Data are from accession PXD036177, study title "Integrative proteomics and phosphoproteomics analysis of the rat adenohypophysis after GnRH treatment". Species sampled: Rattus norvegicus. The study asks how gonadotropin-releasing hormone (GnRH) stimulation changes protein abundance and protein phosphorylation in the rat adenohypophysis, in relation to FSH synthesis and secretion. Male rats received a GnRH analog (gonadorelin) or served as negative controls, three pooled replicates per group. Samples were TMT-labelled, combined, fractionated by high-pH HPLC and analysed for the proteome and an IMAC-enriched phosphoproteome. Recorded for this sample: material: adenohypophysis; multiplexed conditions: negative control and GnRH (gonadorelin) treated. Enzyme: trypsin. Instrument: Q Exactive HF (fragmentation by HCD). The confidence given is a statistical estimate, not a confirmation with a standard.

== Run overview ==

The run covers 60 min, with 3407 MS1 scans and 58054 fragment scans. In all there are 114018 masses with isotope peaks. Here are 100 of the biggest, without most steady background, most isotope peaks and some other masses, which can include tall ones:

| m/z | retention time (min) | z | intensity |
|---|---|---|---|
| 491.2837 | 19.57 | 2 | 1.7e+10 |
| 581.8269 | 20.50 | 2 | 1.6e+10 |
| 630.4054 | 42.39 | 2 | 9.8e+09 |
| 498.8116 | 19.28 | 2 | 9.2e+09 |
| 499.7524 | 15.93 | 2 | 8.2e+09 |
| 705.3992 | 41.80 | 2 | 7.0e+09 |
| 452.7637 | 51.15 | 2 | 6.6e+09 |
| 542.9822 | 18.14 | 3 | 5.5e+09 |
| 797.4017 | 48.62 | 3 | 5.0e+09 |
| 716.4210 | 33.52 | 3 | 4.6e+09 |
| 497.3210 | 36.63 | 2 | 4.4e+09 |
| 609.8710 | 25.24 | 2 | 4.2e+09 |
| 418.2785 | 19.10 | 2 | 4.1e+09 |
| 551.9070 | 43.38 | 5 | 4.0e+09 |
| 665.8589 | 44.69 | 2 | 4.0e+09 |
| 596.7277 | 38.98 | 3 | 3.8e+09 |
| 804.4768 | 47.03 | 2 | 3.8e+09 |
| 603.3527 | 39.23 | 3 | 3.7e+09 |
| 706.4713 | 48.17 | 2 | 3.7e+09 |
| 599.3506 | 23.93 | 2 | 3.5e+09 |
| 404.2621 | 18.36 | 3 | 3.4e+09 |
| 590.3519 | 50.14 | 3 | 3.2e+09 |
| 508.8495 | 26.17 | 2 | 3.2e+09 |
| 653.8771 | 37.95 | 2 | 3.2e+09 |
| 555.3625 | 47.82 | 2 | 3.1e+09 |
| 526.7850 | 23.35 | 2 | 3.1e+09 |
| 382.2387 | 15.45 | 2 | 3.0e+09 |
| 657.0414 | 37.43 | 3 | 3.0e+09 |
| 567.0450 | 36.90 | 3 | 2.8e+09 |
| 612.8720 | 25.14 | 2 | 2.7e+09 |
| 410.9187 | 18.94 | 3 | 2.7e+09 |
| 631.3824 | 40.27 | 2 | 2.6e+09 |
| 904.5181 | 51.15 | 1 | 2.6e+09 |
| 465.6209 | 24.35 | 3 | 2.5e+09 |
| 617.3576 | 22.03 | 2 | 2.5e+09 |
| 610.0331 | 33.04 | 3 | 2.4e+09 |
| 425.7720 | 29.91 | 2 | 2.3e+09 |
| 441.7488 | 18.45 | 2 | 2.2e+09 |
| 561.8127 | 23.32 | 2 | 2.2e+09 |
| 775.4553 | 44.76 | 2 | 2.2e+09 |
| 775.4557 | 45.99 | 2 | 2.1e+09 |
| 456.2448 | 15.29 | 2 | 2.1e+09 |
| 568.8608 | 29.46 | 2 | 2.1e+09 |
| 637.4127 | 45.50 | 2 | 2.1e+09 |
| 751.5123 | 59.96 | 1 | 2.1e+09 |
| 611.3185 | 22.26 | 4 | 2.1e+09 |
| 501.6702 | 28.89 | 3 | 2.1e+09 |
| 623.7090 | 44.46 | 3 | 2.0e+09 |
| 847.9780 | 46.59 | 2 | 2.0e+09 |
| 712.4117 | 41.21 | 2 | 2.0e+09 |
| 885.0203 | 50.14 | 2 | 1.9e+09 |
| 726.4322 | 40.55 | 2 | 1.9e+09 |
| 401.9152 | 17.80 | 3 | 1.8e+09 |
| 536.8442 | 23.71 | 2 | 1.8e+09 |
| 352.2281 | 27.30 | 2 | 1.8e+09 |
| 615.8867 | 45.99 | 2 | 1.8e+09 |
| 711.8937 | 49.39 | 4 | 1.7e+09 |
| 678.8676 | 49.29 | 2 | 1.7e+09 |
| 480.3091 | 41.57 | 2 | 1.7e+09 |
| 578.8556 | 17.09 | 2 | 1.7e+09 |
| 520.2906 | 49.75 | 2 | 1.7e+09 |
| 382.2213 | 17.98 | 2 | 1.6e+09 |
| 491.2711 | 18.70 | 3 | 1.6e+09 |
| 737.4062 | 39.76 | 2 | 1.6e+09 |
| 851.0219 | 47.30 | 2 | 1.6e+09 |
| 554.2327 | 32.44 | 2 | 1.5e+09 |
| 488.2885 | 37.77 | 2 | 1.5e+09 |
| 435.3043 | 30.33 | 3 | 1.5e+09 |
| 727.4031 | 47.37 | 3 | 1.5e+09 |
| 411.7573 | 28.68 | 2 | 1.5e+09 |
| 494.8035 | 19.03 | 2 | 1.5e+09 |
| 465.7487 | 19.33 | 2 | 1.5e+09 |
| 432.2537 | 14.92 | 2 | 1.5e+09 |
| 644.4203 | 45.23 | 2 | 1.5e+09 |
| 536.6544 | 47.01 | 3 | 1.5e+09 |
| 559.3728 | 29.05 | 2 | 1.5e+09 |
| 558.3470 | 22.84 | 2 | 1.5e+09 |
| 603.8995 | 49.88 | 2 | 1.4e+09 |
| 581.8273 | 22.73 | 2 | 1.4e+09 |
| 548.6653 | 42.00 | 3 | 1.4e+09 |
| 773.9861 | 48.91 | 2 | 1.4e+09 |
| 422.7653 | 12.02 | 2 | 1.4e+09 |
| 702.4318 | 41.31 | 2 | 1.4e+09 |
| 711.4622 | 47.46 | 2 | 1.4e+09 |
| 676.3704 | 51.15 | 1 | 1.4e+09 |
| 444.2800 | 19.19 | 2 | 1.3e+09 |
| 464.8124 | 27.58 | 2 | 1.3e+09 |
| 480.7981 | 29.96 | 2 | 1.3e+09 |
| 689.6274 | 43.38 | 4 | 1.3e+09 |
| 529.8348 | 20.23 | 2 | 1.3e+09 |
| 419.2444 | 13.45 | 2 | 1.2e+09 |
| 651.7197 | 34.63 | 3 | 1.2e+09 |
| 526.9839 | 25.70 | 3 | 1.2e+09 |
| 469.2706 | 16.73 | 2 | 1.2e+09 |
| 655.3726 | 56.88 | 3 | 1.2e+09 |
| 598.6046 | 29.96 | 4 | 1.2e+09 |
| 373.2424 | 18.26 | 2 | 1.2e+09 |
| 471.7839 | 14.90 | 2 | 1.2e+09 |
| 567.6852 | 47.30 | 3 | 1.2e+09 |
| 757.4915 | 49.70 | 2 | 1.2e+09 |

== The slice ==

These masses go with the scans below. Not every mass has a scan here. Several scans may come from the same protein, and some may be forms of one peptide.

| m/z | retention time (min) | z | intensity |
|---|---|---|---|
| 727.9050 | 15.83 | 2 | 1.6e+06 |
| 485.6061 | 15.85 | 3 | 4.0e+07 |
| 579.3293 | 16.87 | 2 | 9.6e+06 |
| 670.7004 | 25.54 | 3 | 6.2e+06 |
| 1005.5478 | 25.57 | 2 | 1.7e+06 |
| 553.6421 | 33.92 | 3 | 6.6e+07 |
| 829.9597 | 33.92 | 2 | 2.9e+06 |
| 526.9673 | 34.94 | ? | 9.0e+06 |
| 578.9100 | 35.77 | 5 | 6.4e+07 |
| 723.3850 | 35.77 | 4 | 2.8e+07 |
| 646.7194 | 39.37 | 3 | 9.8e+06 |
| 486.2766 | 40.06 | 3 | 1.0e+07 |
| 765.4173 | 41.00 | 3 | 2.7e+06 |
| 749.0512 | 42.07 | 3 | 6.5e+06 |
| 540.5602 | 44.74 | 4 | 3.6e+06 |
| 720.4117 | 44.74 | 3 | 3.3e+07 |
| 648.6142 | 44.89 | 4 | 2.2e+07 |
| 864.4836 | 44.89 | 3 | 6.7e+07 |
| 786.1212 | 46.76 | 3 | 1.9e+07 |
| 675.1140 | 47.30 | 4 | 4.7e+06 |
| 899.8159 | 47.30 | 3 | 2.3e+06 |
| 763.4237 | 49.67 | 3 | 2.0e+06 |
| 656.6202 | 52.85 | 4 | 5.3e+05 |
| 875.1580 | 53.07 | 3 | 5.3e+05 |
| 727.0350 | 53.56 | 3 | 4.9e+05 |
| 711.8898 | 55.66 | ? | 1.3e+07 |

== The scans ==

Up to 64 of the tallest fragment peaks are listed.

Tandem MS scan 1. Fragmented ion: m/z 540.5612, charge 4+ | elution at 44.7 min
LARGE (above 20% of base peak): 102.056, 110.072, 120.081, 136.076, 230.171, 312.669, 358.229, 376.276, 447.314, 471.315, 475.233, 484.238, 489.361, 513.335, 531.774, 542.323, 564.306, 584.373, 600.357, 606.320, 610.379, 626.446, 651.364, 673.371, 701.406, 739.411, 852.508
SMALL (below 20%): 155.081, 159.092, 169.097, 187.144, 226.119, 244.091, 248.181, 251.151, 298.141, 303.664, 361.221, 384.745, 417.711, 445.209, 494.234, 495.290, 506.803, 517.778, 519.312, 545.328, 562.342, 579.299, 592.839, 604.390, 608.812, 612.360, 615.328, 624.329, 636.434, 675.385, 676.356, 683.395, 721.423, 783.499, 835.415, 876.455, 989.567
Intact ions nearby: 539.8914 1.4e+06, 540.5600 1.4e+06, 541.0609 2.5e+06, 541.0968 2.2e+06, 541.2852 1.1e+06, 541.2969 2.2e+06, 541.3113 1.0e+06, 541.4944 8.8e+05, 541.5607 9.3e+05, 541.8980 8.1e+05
Annotated peaks:
- y1, 376.276
- y2, 447.314
- y3, 610.379
- y5, 852.508
- y6, 989.567
- y6++, 495.290
- y9++, 673.371
- b1, 358.229
- b2, 471.315
- b3, 600.357
- b4, 701.406
- b4-H2O, 683.395
- internal DQLH, 494.234
- imm. E, 102.056
- imm. H, 110.072
- imm. Y, 136.076
- cleaved tag, 230.171
Match: [+229.1629]-QLETIDQLHLEYAK[+229.1629], probability 0.99
From: Alpha-actinin-4 (Actn4, Q9QXQ0)

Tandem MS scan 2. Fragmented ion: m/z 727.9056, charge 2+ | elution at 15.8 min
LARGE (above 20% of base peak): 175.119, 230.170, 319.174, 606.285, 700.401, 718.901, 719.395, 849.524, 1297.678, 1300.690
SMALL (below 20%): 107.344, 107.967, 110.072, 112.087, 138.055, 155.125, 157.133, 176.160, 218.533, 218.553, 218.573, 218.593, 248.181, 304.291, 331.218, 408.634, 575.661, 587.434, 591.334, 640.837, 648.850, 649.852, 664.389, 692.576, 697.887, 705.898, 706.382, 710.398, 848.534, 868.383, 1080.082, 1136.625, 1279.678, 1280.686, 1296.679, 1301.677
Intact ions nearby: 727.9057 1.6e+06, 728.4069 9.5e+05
Annotated peaks:
- y1, 175.119
- y3, 319.174
- y6, 606.285
- y8, 868.383
- b1, 587.434
- b3, 849.524
- b6, 1136.625
- b8, 1280.686
- parent-H2O++, 718.901
- parent-NH3++, 719.395
- imm. R-NH3, 112.087
- cleaved tag, 230.170
Match: [+229.1629]-K[+229.1629]FDGTEGSR, probability 0.80
From: La ribonucleoprotein 1, translational regulator (Larp1, A0A8I6GJC3), if the peptide is right

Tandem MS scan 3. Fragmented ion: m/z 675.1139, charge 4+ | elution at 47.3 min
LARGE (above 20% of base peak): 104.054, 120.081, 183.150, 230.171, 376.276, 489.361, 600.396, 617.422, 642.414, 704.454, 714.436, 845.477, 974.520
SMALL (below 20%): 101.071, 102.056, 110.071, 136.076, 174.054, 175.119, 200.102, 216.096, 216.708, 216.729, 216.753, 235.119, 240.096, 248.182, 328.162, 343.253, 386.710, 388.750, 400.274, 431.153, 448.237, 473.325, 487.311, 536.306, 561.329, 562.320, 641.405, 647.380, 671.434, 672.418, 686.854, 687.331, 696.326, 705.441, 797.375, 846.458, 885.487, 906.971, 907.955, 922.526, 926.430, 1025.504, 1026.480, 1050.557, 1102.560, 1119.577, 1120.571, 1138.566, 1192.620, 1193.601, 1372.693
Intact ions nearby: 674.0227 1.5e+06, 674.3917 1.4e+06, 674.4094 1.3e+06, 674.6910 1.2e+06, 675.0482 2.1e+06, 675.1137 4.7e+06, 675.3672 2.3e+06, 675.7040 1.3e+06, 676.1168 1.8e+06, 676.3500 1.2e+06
Annotated peaks:
- y1, 376.276
- y2, 536.306
- y3, 696.326
- y4, 797.375
- y5, 926.430
- y6, 1025.504
- y7, 1138.566
- y9, 1372.693
- y9++, 686.854
- y13++, 906.971
- b2, 448.237
- b3, 561.329
- y7-H2O, 1120.571
- internal AQQ, 328.162
- imm. Q, 101.071
- imm. E, 102.056
- imm. M, 104.054
- imm. H, 110.071
- cleaved tag, 230.171
Match: [+229.1629]-MSLNPIAQQIPHIVETC[+57.0215]C[+57.0215]K[+229.1629], probability 0.99
From: Rho GTPase activating protein 36 (Arhgap36, A0A1W2Q6M1)

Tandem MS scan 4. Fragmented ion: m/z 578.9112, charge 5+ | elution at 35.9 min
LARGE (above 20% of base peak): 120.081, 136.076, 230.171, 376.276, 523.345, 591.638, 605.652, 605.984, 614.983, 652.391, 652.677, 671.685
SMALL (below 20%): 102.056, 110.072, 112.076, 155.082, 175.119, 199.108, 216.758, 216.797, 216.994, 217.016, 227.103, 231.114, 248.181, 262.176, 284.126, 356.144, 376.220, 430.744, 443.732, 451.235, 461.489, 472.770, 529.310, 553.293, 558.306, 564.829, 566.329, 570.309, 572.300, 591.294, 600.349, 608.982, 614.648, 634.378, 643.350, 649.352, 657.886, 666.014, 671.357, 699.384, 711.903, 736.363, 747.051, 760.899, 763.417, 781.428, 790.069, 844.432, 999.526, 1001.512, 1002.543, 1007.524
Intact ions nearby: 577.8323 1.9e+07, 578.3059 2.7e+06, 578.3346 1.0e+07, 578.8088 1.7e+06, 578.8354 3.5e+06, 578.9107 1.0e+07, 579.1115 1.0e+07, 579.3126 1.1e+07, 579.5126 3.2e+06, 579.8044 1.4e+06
Annotated peaks:
- y1, 376.276
- y2, 523.345
- y2++, 262.176
- y3, 652.391
- y4, 781.428
- b4, 649.352
- b9++, 760.899
- b10+++, 553.293
- b11+++, 572.300
- b13+++, 614.983
- b14+++, 652.677
- b15+++, 671.685
- b17+++, 747.051
- b18+++, 790.069
- y3-H2O, 634.378
- y4-H2O, 763.417
- y5-H2O++, 430.744
- internal GP, 155.082
- internal PE-CO, 199.108
- internal PE, 227.103
- internal GPE, 284.126
- internal PEE, 356.144
- imm. E, 102.056
- imm. H, 110.072
- imm. F, 120.081
- cleaved tag, 230.171
Match: [+229.1629]-ASFNHFDK[+229.1629]DHGGALGPEEFK[+229.1629], probability 0.99
From: Alpha-actinin-4 (Actn4, Q9QXQ0)

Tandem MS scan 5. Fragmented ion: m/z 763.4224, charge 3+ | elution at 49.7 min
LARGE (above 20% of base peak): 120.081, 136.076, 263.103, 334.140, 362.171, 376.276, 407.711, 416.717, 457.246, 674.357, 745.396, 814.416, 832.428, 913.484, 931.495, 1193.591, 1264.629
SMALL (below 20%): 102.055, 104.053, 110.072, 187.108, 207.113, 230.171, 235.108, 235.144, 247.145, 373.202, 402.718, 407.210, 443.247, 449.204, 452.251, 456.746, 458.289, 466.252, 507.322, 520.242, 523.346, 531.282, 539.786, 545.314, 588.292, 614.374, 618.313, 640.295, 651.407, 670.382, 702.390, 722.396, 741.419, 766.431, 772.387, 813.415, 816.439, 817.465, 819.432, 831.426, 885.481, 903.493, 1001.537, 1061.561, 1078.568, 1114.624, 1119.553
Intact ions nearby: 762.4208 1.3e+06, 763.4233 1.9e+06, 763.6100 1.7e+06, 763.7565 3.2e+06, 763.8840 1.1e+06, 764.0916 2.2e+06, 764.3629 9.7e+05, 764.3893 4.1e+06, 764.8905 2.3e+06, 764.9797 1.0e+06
Annotated peaks:
- y1, 376.276
- y2, 523.346
- y3, 651.407
- y4, 766.431
- y5, 903.493
- y5++, 452.251
- y7, 1061.561
- y7++, 531.282
- b4, 702.390
- b7, 1001.537
- b8, 1114.624
- b13++, 819.432
- y5-H2O, 885.481
- y5-H2O++, 443.247
- imm. E, 102.055
- imm. H, 110.072
- imm. F, 120.081
- cleaved tag, 230.171
Match: [+229.1629]-TIEEIEGLISAHDQFK[+229.1629], probability 0.95
From: Alpha-actinin-4 (Actn4, Q9QXQ0)

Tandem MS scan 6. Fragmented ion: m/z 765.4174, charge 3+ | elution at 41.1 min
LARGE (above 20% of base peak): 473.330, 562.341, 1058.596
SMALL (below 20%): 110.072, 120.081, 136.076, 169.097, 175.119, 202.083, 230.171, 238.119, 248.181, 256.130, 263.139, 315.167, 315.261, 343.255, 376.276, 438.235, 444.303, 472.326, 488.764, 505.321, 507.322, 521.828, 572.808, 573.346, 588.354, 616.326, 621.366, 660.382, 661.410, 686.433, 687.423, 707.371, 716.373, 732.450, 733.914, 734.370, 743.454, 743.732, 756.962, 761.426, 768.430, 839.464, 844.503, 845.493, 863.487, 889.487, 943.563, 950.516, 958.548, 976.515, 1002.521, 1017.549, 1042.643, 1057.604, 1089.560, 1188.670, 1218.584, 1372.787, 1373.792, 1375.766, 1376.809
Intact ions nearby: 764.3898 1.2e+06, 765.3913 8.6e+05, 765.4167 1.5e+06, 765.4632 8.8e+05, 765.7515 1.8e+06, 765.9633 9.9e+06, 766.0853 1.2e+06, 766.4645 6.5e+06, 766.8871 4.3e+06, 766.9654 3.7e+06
Annotated peaks:
- y1, 376.276
- y2, 505.321
- y3, 562.341
- y4, 661.410
- y5, 732.450
- y6, 863.487
- y7, 950.516
- b4, 660.382
- b5, 761.426
- b6, 889.487
- b7, 976.515
- internal SPA-H2O, 238.119
- internal SPA, 256.130
- cleaved tag, 230.171
Match: [+229.1629]-ETTVTQSPASLSMAVGEK[+229.1629], probability 0.99
From: Ig-like domain-containing protein (ENSRNOG00000064041, A0A8I6AQD7)
Probably mixed in: [+229.1629]-LTELGTVDPK[+229.1629] (2+), giving b2 444.303, y2 473.330, b3 573.346, y3 588.354, b4 686.433, y4 687.423, b5 743.454, b6 844.503, y6 845.493, b7 943.563, b8 1058.596, y9 1188.670

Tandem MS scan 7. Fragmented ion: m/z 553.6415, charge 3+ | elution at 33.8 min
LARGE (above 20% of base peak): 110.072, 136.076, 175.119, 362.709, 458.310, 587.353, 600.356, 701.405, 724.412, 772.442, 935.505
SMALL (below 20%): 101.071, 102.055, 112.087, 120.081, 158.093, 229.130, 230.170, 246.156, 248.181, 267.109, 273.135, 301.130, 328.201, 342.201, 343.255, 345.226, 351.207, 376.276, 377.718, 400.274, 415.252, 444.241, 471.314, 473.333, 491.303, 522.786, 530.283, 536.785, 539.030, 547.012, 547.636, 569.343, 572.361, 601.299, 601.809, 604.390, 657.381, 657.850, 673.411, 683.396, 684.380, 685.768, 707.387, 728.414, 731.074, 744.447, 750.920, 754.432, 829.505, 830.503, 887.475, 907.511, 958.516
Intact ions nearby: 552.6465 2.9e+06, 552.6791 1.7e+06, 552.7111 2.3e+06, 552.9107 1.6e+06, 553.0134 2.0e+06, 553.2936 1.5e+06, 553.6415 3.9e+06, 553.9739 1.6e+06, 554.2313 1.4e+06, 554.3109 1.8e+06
Annotated peaks:
- y1, 175.119
- y2, 246.156
- y3, 345.226
- y4, 458.310
- y5, 587.353
- y6, 724.412
- y6++, 362.709
- y7, 887.475
- y7++, 444.241
- y8, 958.516
- y9++, 530.283
- b1, 343.255
- b2, 471.314
- b3, 600.356
- b4, 701.405
- b5, 772.442
- b6, 935.505
- b7++, 536.785
- b9++, 657.850
- b10++, 707.387
- y1-NH3, 158.093
- y2-NH3, 229.130
- y3-NH3, 328.201
- y5-H2O, 569.343
- b4-H2O, 683.396
- b4-NH3, 684.380
- b5-H2O, 754.432
- a3, 572.361
- a4, 673.411
- a5, 744.447
- a6, 907.511
- parent-H2O+++, 547.636
- internal HE, 267.109
- internal YH-CO, 273.135
- internal YH, 301.130
- internal ELV, 342.201
- imm. Q, 101.071
- imm. E, 102.055
- imm. H, 110.072
- imm. R-NH3, 112.087
- imm. Y, 136.076
- cleaved tag, 230.170
Match: [+229.1629]-LQETAYHELVAR, probability 0.99
From: Rho GTPase activating protein 36 (Arhgap36, A0A1W2Q6M1)

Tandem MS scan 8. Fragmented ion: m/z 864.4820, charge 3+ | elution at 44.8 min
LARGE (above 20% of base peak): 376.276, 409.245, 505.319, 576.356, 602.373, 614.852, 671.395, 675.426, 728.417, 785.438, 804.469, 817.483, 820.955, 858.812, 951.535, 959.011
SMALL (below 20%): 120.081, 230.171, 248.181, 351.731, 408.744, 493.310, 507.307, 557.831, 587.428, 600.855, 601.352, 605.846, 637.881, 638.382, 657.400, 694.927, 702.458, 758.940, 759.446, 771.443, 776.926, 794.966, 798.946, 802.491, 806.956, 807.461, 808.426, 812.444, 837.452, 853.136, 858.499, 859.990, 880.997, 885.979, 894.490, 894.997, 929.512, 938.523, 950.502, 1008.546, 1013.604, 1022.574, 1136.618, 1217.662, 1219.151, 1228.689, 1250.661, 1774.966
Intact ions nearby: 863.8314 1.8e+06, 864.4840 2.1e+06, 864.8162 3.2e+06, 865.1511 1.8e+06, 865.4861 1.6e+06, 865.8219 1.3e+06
Annotated peaks:
- y1, 376.276
- y2, 505.319
- y3, 576.356
- y4, 675.426
- y5, 804.469
- y6, 951.535
- y7, 1022.574
- y8, 1136.618
- y9, 1250.661
- y14, 1774.966
- b1, 587.428
- b2, 702.458
- b2++, 351.731
- b3, 817.483
- b3++, 409.245
- b5, 1013.604
- b5++, 507.307
- b6++, 557.831
- b7, 1228.689
- b7++, 614.852
- b8++, 671.395
- b9++, 728.417
- b10++, 785.438
- b11++, 820.955
- b12++, 894.490
- b13++, 959.011
- b14++, 1008.546
- b7-H2O++, 605.846
- b10-NH3++, 776.926
- b11-NH3++, 812.444
- b12-NH3++, 885.979
- b13-NH3++, 950.502
- parent-NH3+++, 858.812
- imm. F, 120.081
- cleaved tag, 230.171
- b12++ M+1, 894.997
Match: [+229.1629]-K[+229.1629]DDPVTNLNNAFEVAEK[+229.1629], probability 0.99
From: Alpha-actinin-4 (Actn4, Q9QXQ0)

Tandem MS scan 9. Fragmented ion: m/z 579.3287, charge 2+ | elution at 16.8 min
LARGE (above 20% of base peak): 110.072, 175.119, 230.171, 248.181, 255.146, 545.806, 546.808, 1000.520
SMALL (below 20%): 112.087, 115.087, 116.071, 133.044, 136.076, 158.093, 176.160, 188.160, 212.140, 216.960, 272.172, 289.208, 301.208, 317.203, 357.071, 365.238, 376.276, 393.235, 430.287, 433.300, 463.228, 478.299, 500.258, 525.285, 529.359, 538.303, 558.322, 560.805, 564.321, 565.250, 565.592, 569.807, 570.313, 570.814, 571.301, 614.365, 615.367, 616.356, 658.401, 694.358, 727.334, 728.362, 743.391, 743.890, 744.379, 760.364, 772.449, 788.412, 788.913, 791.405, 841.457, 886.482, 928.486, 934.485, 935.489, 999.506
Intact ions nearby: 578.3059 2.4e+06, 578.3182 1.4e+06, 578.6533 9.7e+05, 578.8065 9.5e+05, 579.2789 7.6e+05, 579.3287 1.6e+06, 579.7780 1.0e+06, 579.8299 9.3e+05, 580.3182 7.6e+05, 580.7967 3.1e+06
Annotated peaks:
- y1, 175.119
- y2, 272.172
- y4, 500.258
- y6, 728.362
- y7, 841.457
- b1, 317.203
- b2, 430.287
- b3, 529.359
- b4, 658.401
- b5, 772.449
- b6, 886.482
- y1-NH3, 158.093
- y2-NH3, 255.146
- a1, 289.208
- parent-H2O++, 570.313
- parent-NH3++, 570.814
- imm. R-NH3, 112.087
- cleaved tag, 230.171
Match: [+229.1629]-SLVENNPR, probability 0.99
From: Dymeclin (Dym, B4F766)

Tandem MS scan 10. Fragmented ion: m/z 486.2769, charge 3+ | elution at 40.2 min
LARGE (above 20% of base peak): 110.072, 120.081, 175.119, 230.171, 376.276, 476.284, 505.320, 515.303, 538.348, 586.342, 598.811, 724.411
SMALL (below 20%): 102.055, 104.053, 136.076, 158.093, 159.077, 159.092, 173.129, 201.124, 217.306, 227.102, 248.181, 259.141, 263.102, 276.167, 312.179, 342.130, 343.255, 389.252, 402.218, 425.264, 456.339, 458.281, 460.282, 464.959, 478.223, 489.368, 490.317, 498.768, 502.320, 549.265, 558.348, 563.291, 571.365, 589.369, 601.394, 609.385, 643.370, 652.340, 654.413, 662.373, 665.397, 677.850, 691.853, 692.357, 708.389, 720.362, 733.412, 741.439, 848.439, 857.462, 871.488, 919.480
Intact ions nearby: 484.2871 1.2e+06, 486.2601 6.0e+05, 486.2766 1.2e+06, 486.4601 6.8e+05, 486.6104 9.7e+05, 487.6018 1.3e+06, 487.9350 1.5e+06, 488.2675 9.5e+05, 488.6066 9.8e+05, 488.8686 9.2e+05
Annotated peaks:
- y1, 175.119
- y2, 312.179
- y3, 425.264
- y4, 538.348
- y5, 609.385
- y6, 724.411
- y7, 871.488
- b2, 402.218
- b3, 515.303
- b4, 586.342
- b5, 733.412
- b6, 848.439
- b7, 919.480
- y1-NH3, 158.093
- a4, 558.348
- internal FN[+0.9840], 263.102
- imm. H, 110.072
- imm. F, 120.081
- cleaved tag, 230.171
Match: [+229.1629]-DGLAFN[+0.9840]ALIHR, probability 0.99
From: Alpha-actinin-4 (Actn4, Q9QXQ0)

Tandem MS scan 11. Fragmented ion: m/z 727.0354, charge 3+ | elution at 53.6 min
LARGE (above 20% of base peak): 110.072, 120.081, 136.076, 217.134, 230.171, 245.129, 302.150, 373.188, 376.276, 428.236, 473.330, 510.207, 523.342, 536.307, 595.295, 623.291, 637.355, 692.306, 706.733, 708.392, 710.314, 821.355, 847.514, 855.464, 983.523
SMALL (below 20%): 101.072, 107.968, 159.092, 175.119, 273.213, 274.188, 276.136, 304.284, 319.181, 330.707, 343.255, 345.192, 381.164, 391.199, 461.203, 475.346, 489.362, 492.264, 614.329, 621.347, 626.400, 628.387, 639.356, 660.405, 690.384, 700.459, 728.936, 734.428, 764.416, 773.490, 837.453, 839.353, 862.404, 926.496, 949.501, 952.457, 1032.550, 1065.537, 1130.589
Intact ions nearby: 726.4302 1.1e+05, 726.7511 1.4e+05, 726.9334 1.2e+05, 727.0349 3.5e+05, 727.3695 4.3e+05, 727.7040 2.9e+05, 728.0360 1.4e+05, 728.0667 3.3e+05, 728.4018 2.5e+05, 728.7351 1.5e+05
Annotated peaks:
- y1, 376.276
- y2, 536.307
- y3, 637.355
- y3++, 319.181
- y4, 708.392
- y5, 855.464
- y5++, 428.236
- y6, 926.496
- y7, 983.523
- y7++, 492.264
- y8, 1130.589
- y9++, 614.329
- b1, 381.164
- b2, 510.207
- b3, 623.291
- b4, 710.314
- b6, 952.457
- y4-H2O, 690.384
- y5-H2O, 837.453
- b4-H2O, 692.306
- b5-H2O, 821.355
- a3, 595.295
- internal PF-CO, 217.134
- internal PF, 245.129
- internal FGA, 276.136
- internal PFG, 302.150
- internal PFGA, 373.188
- internal AFAT, 391.199
- imm. F, 120.081
- cleaved tag, 230.171
Match: [+229.1629]-C[+47.9847]ELSEIPFGAFATC[+57.0215]K[+229.1629], probability 0.90
From: E3 ubiquitin-protein ligase LRSAM1 (Lrsam1, A0A8I6AEY5)

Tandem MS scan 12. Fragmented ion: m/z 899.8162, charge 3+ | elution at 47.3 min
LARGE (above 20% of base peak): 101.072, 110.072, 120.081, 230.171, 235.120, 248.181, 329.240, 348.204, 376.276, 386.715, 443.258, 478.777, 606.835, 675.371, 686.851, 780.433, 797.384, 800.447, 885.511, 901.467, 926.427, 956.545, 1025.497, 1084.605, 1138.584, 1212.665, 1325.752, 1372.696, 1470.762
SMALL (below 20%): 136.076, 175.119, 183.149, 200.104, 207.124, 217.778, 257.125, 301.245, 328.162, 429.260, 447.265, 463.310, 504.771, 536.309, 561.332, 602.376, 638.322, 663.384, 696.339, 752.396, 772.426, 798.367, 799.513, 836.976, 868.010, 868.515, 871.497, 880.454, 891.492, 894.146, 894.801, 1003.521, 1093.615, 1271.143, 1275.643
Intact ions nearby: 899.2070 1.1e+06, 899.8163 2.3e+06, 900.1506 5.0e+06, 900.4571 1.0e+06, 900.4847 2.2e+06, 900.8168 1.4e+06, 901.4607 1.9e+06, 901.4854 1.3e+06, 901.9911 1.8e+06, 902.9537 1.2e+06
The same neutral mass as scan 3, at another charge and at about the same time. Recurring here: scan 3's y2, y3, y4, y5, y6, y7, y9 and y9++.
Annotated peaks:
- y1, 376.276
- y2, 536.309
- y3, 696.339
- y4, 797.384
- y5, 926.427
- y6, 1025.497
- y7, 1138.584
- y8, 1275.643
- y8++, 638.322
- y9, 1372.696
- y9++, 686.851
- b3, 561.332
- b4, 675.371
- b5, 772.426
- b6, 885.511
- b7, 956.545
- b8, 1084.605
- b9, 1212.665
- b10, 1325.752
- b12++, 780.433
- b13++, 836.976
- y15-NH3++, 1003.521
- parent-NH3+++, 894.146
- internal AQ, 200.104
- internal PH-CO, 207.124
- internal PH, 235.120
- internal QQ, 257.125
- internal AQQ, 328.162
- internal IPH, 348.204
- imm. Q, 101.072
- imm. H, 110.072
- cleaved tag, 230.171
Match: [+229.1629]-MSLNPIAQQIPHIVETC[+57.0215]C[+57.0215]K[+229.1629], probability 0.99
From: Rho GTPase activating protein 36 (Arhgap36, A0A1W2Q6M1)

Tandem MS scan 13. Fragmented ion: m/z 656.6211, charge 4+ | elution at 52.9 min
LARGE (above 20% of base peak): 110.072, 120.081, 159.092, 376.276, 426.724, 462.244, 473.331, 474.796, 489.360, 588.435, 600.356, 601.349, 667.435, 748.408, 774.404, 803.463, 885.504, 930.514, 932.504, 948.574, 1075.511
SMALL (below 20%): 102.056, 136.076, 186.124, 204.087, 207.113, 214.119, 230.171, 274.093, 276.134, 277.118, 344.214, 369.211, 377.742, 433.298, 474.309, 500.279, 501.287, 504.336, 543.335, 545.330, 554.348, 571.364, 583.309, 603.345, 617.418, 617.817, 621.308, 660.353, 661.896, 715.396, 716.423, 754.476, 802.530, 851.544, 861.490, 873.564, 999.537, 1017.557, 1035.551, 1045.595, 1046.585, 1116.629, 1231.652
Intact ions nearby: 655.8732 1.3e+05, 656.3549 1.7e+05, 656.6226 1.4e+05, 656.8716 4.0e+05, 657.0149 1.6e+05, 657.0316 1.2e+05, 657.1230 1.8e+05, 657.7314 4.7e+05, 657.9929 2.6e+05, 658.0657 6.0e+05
Annotated peaks:
- y1, 376.276
- y2, 504.336
- y3, 617.418
- y4, 754.476
- y4++, 377.742
- y6, 948.574
- y6++, 474.796
- y9++, 661.896
- b3, 545.330
- b4, 660.353
- b5, 774.404
- b7, 1075.511
- imm. H, 110.072
- imm. F, 120.081
- imm. W, 159.092
- cleaved tag, 230.171
Match: [+229.1629]-AMIDNWDILFQVPPHIQK[+229.1629], probability 0.99
From: Rho GTPase activating protein 36 (Arhgap36, A0A1W2Q6M1)

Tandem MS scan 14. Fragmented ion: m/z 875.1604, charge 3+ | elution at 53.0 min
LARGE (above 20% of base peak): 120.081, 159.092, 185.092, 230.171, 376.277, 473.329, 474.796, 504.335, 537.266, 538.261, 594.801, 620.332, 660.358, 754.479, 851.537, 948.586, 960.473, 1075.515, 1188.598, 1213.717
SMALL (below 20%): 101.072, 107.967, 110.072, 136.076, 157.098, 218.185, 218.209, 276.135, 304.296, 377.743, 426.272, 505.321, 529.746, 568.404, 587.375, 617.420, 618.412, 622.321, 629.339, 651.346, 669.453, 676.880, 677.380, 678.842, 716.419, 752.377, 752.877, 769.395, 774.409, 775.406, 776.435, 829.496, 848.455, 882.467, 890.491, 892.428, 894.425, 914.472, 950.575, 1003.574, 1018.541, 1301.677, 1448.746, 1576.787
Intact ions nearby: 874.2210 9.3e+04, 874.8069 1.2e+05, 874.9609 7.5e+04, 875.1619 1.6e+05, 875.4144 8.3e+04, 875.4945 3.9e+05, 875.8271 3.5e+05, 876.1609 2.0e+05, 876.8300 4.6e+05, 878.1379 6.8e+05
Same neutral mass as scan 13, at another charge and at about the same time. The peaks in common include that scan's b7, y1, y2, y3, y4, y4++, y6 and y6++.
Annotated peaks:
- y1, 376.277
- y2, 504.335
- y3, 617.420
- y4, 754.479
- y4++, 377.743
- y5, 851.537
- y5++, 426.272
- y6, 948.586
- y6++, 474.796
- b4, 660.358
- b5, 774.409
- b6, 960.473
- b7, 1075.515
- b8, 1188.598
- b9, 1301.677
- b10, 1448.746
- internal FQ, 276.135
- imm. Q, 101.072
- imm. H, 110.072
- imm. F, 120.081
- imm. W, 159.092
- cleaved tag, 230.171
Match: [+229.1629]-AMIDNWDILFQVPPHIQK[+229.1629], probability 0.99
From: Rho GTPase activating protein 36 (Arhgap36, A0A1W2Q6M1)

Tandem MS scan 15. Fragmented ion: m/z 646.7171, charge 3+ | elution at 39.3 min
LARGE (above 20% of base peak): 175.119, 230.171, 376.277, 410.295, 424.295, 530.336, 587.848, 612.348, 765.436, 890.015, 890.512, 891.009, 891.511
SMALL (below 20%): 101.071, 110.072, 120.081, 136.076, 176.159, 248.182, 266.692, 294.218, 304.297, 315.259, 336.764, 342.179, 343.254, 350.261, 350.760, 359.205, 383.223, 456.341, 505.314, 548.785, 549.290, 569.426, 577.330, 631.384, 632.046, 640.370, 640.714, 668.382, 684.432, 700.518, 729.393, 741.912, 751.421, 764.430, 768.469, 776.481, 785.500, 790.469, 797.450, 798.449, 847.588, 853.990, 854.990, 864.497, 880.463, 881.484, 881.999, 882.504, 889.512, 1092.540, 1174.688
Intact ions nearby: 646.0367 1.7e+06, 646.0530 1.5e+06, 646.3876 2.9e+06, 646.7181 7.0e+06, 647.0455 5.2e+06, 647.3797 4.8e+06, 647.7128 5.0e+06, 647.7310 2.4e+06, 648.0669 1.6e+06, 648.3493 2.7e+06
Annotated peaks:
- y1, 175.119
- y3, 359.205
- y6, 612.348
- y11++, 577.330
- y14++, 741.912
- y15++, 798.449
- b1, 343.254
- b2, 456.341
- b3, 569.426
- b5, 785.500
- b13++, 790.469
- b15++, 882.504
- y3-NH3, 342.179
- y7-NH3, 751.421
- y8-NH3, 864.497
- a1, 315.259
- parent-H2O+++, 640.714
- cleaved tag, 230.171
Match: [+229.1629]-LLISEGNTLRPGVPSR, probability 0.90
From: Ig-like domain-containing protein (ENSRNOG00000064041, A0A8I6AQD7)

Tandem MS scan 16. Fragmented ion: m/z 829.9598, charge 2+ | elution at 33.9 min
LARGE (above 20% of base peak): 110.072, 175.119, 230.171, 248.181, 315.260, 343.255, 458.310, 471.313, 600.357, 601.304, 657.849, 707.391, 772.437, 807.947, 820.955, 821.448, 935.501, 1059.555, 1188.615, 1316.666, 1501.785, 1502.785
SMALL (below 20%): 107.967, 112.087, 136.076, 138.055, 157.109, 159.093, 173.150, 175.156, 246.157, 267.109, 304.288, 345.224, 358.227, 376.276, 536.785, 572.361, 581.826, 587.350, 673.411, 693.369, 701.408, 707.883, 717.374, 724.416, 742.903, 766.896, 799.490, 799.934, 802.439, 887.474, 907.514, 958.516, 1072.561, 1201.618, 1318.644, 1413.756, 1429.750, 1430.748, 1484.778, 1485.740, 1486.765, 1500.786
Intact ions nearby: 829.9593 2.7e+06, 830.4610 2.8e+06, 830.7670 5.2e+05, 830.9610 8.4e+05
Same neutral mass as scan 7, at another charge and at about the same time. The peaks in common include scan 7's y1, y2, y3, y4, y5, y6, y7 and y8.
Annotated peaks:
- y1, 175.119
- y2, 246.157
- y3, 345.224
- y4, 458.310
- y5, 587.350
- y6, 724.416
- y7, 887.474
- y8, 958.516
- y9, 1059.555
- y10, 1188.615
- y11, 1316.666
- b1, 343.255
- b2, 471.313
- b3, 600.357
- b4, 701.408
- b5, 772.437
- b6, 935.501
- b7, 1072.561
- b7++, 536.785
- b8, 1201.618
- b8++, 601.304
- b9++, 657.849
- b10, 1413.756
- b10++, 707.391
- b11, 1484.778
- b11++, 742.903
- y1-H2O, 157.109
- a1, 315.260
- a3, 572.361
- a4, 673.411
- a6, 907.514
- parent-H2O++, 820.955
- parent-NH3++, 821.448
- internal HE, 267.109
- imm. H, 110.072
- imm. R-NH3, 112.087
- imm. Y, 136.076
- cleaved tag, 230.171
Match: [+229.1629]-LQETAYHELVAR, probability 0.99
From: Rho GTPase activating protein 36 (Arhgap36, A0A1W2Q6M1)

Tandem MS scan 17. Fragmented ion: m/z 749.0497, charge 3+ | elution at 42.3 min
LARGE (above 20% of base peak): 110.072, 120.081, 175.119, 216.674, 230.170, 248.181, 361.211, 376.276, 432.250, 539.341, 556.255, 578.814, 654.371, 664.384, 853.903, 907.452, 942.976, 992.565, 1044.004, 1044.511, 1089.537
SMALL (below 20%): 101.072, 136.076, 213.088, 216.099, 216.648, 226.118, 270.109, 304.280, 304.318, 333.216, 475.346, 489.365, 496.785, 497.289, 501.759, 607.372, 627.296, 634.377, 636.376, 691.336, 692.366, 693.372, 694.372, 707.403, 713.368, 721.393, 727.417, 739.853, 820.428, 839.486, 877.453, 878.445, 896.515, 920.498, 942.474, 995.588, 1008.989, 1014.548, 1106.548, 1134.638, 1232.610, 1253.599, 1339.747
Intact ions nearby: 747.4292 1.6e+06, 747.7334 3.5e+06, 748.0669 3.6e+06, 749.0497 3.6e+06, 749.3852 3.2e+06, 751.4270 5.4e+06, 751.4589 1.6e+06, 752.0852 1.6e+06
Annotated peaks:
- y1, 376.276
- y2, 539.341
- y3, 654.371
- y7, 992.565
- y7++, 496.785
- y9, 1134.638
- y12++, 713.368
- y15++, 907.452
- y16++, 942.976
- b1, 361.211
- b2, 432.250
- b4, 692.366
- b5, 820.428
- b6, 877.453
- b10, 1253.599
- a1, 333.216
- internal APG, 226.118
- imm. Q, 101.072
- imm. Y, 136.076
- cleaved tag, 230.170
- y7++ M+1, 497.289
Match: [+229.1629]-MAPYQGPDAAPGALDYK[+229.1629] with a sodium ion in place of a proton (+21.982 Da) (unlocalised), probability 0.90
From: Alpha-actinin-4 (Actn4, Q9QXQ0)

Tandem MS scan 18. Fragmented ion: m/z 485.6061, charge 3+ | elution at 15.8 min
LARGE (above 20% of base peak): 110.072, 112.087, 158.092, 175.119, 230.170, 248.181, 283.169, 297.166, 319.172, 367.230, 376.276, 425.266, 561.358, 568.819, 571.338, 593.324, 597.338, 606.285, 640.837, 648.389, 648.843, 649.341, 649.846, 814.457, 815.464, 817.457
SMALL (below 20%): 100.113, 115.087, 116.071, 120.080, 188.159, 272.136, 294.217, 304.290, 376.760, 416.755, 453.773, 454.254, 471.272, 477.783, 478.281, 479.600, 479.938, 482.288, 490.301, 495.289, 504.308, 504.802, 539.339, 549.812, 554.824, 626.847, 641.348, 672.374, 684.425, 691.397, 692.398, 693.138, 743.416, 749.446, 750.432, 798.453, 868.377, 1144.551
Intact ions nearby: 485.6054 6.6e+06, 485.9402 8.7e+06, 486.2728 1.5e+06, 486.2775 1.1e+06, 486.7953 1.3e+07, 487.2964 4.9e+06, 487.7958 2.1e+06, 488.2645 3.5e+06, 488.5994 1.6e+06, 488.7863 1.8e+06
Annotated peaks:
- y1, 175.119
- y3, 319.172
- y6, 606.285
- y8, 868.377
- b1++, 294.217
- b3++, 425.266
- b4++, 453.773
- b5++, 504.308
- b6++, 568.819
- b7++, 597.338
- b8++, 640.837
- y1-NH3, 158.092
- b3-NH3++, 416.755
- b5-H2O++, 495.289
- parent-H2O+++, 479.600
- parent-NH3+++, 479.938
- imm. R-NH3, 112.087
- imm. F, 120.080
- cleaved tag, 230.170
Match: [+229.1629]-K[+229.1629]FDGTEGSR, probability 0.99
From: La ribonucleoprotein 1, translational regulator (Larp1, A0A8I6GJC3)

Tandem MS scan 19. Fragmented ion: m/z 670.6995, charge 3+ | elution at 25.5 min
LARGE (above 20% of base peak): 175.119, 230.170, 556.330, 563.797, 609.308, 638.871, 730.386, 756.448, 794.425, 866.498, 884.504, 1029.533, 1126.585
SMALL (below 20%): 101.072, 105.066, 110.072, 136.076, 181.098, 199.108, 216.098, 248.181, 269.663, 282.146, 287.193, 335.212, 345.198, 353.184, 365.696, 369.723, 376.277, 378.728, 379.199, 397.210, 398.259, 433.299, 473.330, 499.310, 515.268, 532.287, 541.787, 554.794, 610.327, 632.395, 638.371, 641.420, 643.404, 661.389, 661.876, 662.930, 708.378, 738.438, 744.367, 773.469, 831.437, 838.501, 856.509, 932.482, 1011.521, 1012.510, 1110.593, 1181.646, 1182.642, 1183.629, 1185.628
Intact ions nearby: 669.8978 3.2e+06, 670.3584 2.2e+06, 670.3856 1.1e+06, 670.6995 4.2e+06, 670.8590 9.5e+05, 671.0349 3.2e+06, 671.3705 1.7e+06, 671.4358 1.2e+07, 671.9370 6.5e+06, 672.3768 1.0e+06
Annotated peaks:
- y1, 175.119
- y5, 532.287
- y7, 730.386
- y7++, 365.696
- y8, 831.437
- y9, 932.482
- y10, 1029.533
- y10++, 515.268
- y11, 1126.585
- y11++, 563.797
- b2, 398.259
- b3, 499.310
- b4, 556.330
- b6, 756.448
- b7, 884.504
- y10-H2O, 1011.521
- y10-NH3, 1012.510
- y11-H2O++, 554.794
- b6-H2O, 738.438
- b7-H2O, 866.498
- a7, 856.509
- internal PT-H2O, 181.098
- internal PT, 199.108
- internal SQ, 216.098
- internal PPTT, 397.210
- imm. Q, 101.072
- cleaved tag, 230.170
Match: [+229.1629]-PATGISQPPTTPTGQATR, probability 0.99
From: La ribonucleoprotein 1, translational regulator (Larp1, A0A8I6GJC3)

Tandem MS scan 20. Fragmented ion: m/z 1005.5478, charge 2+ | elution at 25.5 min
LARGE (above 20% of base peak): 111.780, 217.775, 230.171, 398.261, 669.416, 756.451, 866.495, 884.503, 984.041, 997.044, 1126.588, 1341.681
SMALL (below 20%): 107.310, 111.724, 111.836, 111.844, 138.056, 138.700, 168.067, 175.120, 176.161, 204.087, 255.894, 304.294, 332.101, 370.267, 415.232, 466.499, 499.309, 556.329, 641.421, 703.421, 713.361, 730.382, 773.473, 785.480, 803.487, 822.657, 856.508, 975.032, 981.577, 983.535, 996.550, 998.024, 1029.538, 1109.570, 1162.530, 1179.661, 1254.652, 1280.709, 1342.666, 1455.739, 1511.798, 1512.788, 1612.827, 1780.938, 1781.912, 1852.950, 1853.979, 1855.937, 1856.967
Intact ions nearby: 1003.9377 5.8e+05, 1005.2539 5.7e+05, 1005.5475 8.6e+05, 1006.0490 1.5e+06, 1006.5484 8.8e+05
Same neutral mass as scan 19, in a different charge state and at about the same time. The peaks in common include that scan's b3, b4, b6, b7, y1, y7, y10 and y11.
Annotated peaks:
- y1, 175.120
- y7, 730.382
- y10, 1029.538
- y11, 1126.588
- y12, 1254.652
- y13, 1341.681
- y15, 1511.798
- y16, 1612.827
- b2, 398.261
- b3, 499.309
- b4, 556.329
- b5, 669.416
- b6, 756.451
- b7, 884.503
- b10, 1179.661
- b11, 1280.709
- y7-NH3, 713.361
- y11-NH3, 1109.570
- b7-H2O, 866.495
- a2, 370.267
- a5, 641.421
- a7, 856.508
- parent-H2O++, 996.550
- parent-NH3++, 997.044
- cleaved tag, 230.171
- y15 M+1, 1512.788
Match: [+229.1629]-PATGISQPPTTPTGQATR, probability 0.99
From: La ribonucleoprotein 1, translational regulator (Larp1, A0A8I6GJC3)

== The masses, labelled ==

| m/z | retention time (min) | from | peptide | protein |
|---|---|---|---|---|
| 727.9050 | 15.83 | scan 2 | [+229.1629]-K[+229.1629]FDGTEGSR (uncertain) | Larp1, if the peptide is right |
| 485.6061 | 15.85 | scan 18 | [+229.1629]-K[+229.1629]FDGTEGSR | Larp1 |
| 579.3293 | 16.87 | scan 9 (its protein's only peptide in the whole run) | [+229.1629]-SLVENNPR | Dym (rests on one peptide) |
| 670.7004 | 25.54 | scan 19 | [+229.1629]-PATGISQPPTTPTGQATR | Larp1 |
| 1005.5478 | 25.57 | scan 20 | [+229.1629]-PATGISQPPTTPTGQATR | Larp1 |
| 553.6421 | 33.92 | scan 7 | [+229.1629]-LQETAYHELVAR | Arhgap36 |
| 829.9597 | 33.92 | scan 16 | [+229.1629]-LQETAYHELVAR | Arhgap36 |
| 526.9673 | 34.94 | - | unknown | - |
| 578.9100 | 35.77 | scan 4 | [+229.1629]-ASFNHFDK[+229.1629]DHGGALGPEEFK[+229.1629] | Actn4 |
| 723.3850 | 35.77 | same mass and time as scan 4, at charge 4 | [+229.1629]-ASFNHFDK[+229.1629]DHGGALGPEEFK[+229.1629] | Actn4 |
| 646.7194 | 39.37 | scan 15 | [+229.1629]-LLISEGNTLRPGVPSR | Ig-like domain-containing protein (A0A8I6AQD7) |
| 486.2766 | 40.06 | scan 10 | [+229.1629]-DGLAFN[+0.9840]ALIHR | Actn4 |
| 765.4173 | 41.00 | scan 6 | [+229.1629]-ETTVTQSPASLSMAVGEK[+229.1629] | Ig-like domain-containing protein (A0A8I6AQD7) |
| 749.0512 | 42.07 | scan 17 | [+229.1629]-MAPYQGPDAAPGALDYK[+229.1629] and a sodium ion in place of a proton (+21.982 Da), position not fixed by the fragments | Actn4 |
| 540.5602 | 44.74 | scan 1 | [+229.1629]-QLETIDQLHLEYAK[+229.1629] | Actn4 |
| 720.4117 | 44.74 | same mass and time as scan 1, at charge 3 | [+229.1629]-QLETIDQLHLEYAK[+229.1629] | Actn4 |
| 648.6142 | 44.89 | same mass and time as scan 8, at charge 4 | [+229.1629]-K[+229.1629]DDPVTNLNNAFEVAEK[+229.1629] | Actn4 |
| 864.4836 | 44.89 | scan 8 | [+229.1629]-K[+229.1629]DDPVTNLNNAFEVAEK[+229.1629] | Actn4 |
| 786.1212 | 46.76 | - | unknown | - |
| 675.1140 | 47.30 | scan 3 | [+229.1629]-MSLNPIAQQIPHIVETC[+57.0215]C[+57.0215]K[+229.1629] | Arhgap36 |
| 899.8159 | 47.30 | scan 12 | [+229.1629]-MSLNPIAQQIPHIVETC[+57.0215]C[+57.0215]K[+229.1629] | Arhgap36 |
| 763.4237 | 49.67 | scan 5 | [+229.1629]-TIEEIEGLISAHDQFK[+229.1629] | Actn4 |
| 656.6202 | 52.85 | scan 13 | [+229.1629]-AMIDNWDILFQVPPHIQK[+229.1629] | Arhgap36 |
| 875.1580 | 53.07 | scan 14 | [+229.1629]-AMIDNWDILFQVPPHIQK[+229.1629] | Arhgap36 |
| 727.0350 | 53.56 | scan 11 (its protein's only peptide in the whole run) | [+229.1629]-C[+47.9847]ELSEIPFGAFATC[+57.0215]K[+229.1629] | Lrsam1 (rests on one peptide) |
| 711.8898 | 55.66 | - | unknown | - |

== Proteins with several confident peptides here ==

- Scans 1, 4, 5, 8, 10 and 17: 6 peptides of Alpha-actinin-4 (Actn4, Q9QXQ0). These scans cover residues 194-204, 217-233, 522-535, 559-574, 772-791 and 883-899 of its 911 residues.
- Scans 3, 7, 12, 13, 14 and 16: 3 peptides of Rho GTPase activating protein 36 (Arhgap36, A0A1W2Q6M1). These scans cover residues 110-121, 273-291 and 464-481 of its 646 residues.
- Scans 6 and 15: 2 peptides of Ig-like domain-containing protein (ENSRNOG00000064041, A0A8I6AQD7). These scans cover residues 1-18 and 46-61 of its 110 residues.
- Scans 18, 19 and 20: 2 peptides of La ribonucleoprotein 1, translational regulator (Larp1, A0A8I6GJC3). These scans cover residues 474-482 and 1170-1187 of its 1204 residues. Scan 2 may belong here too.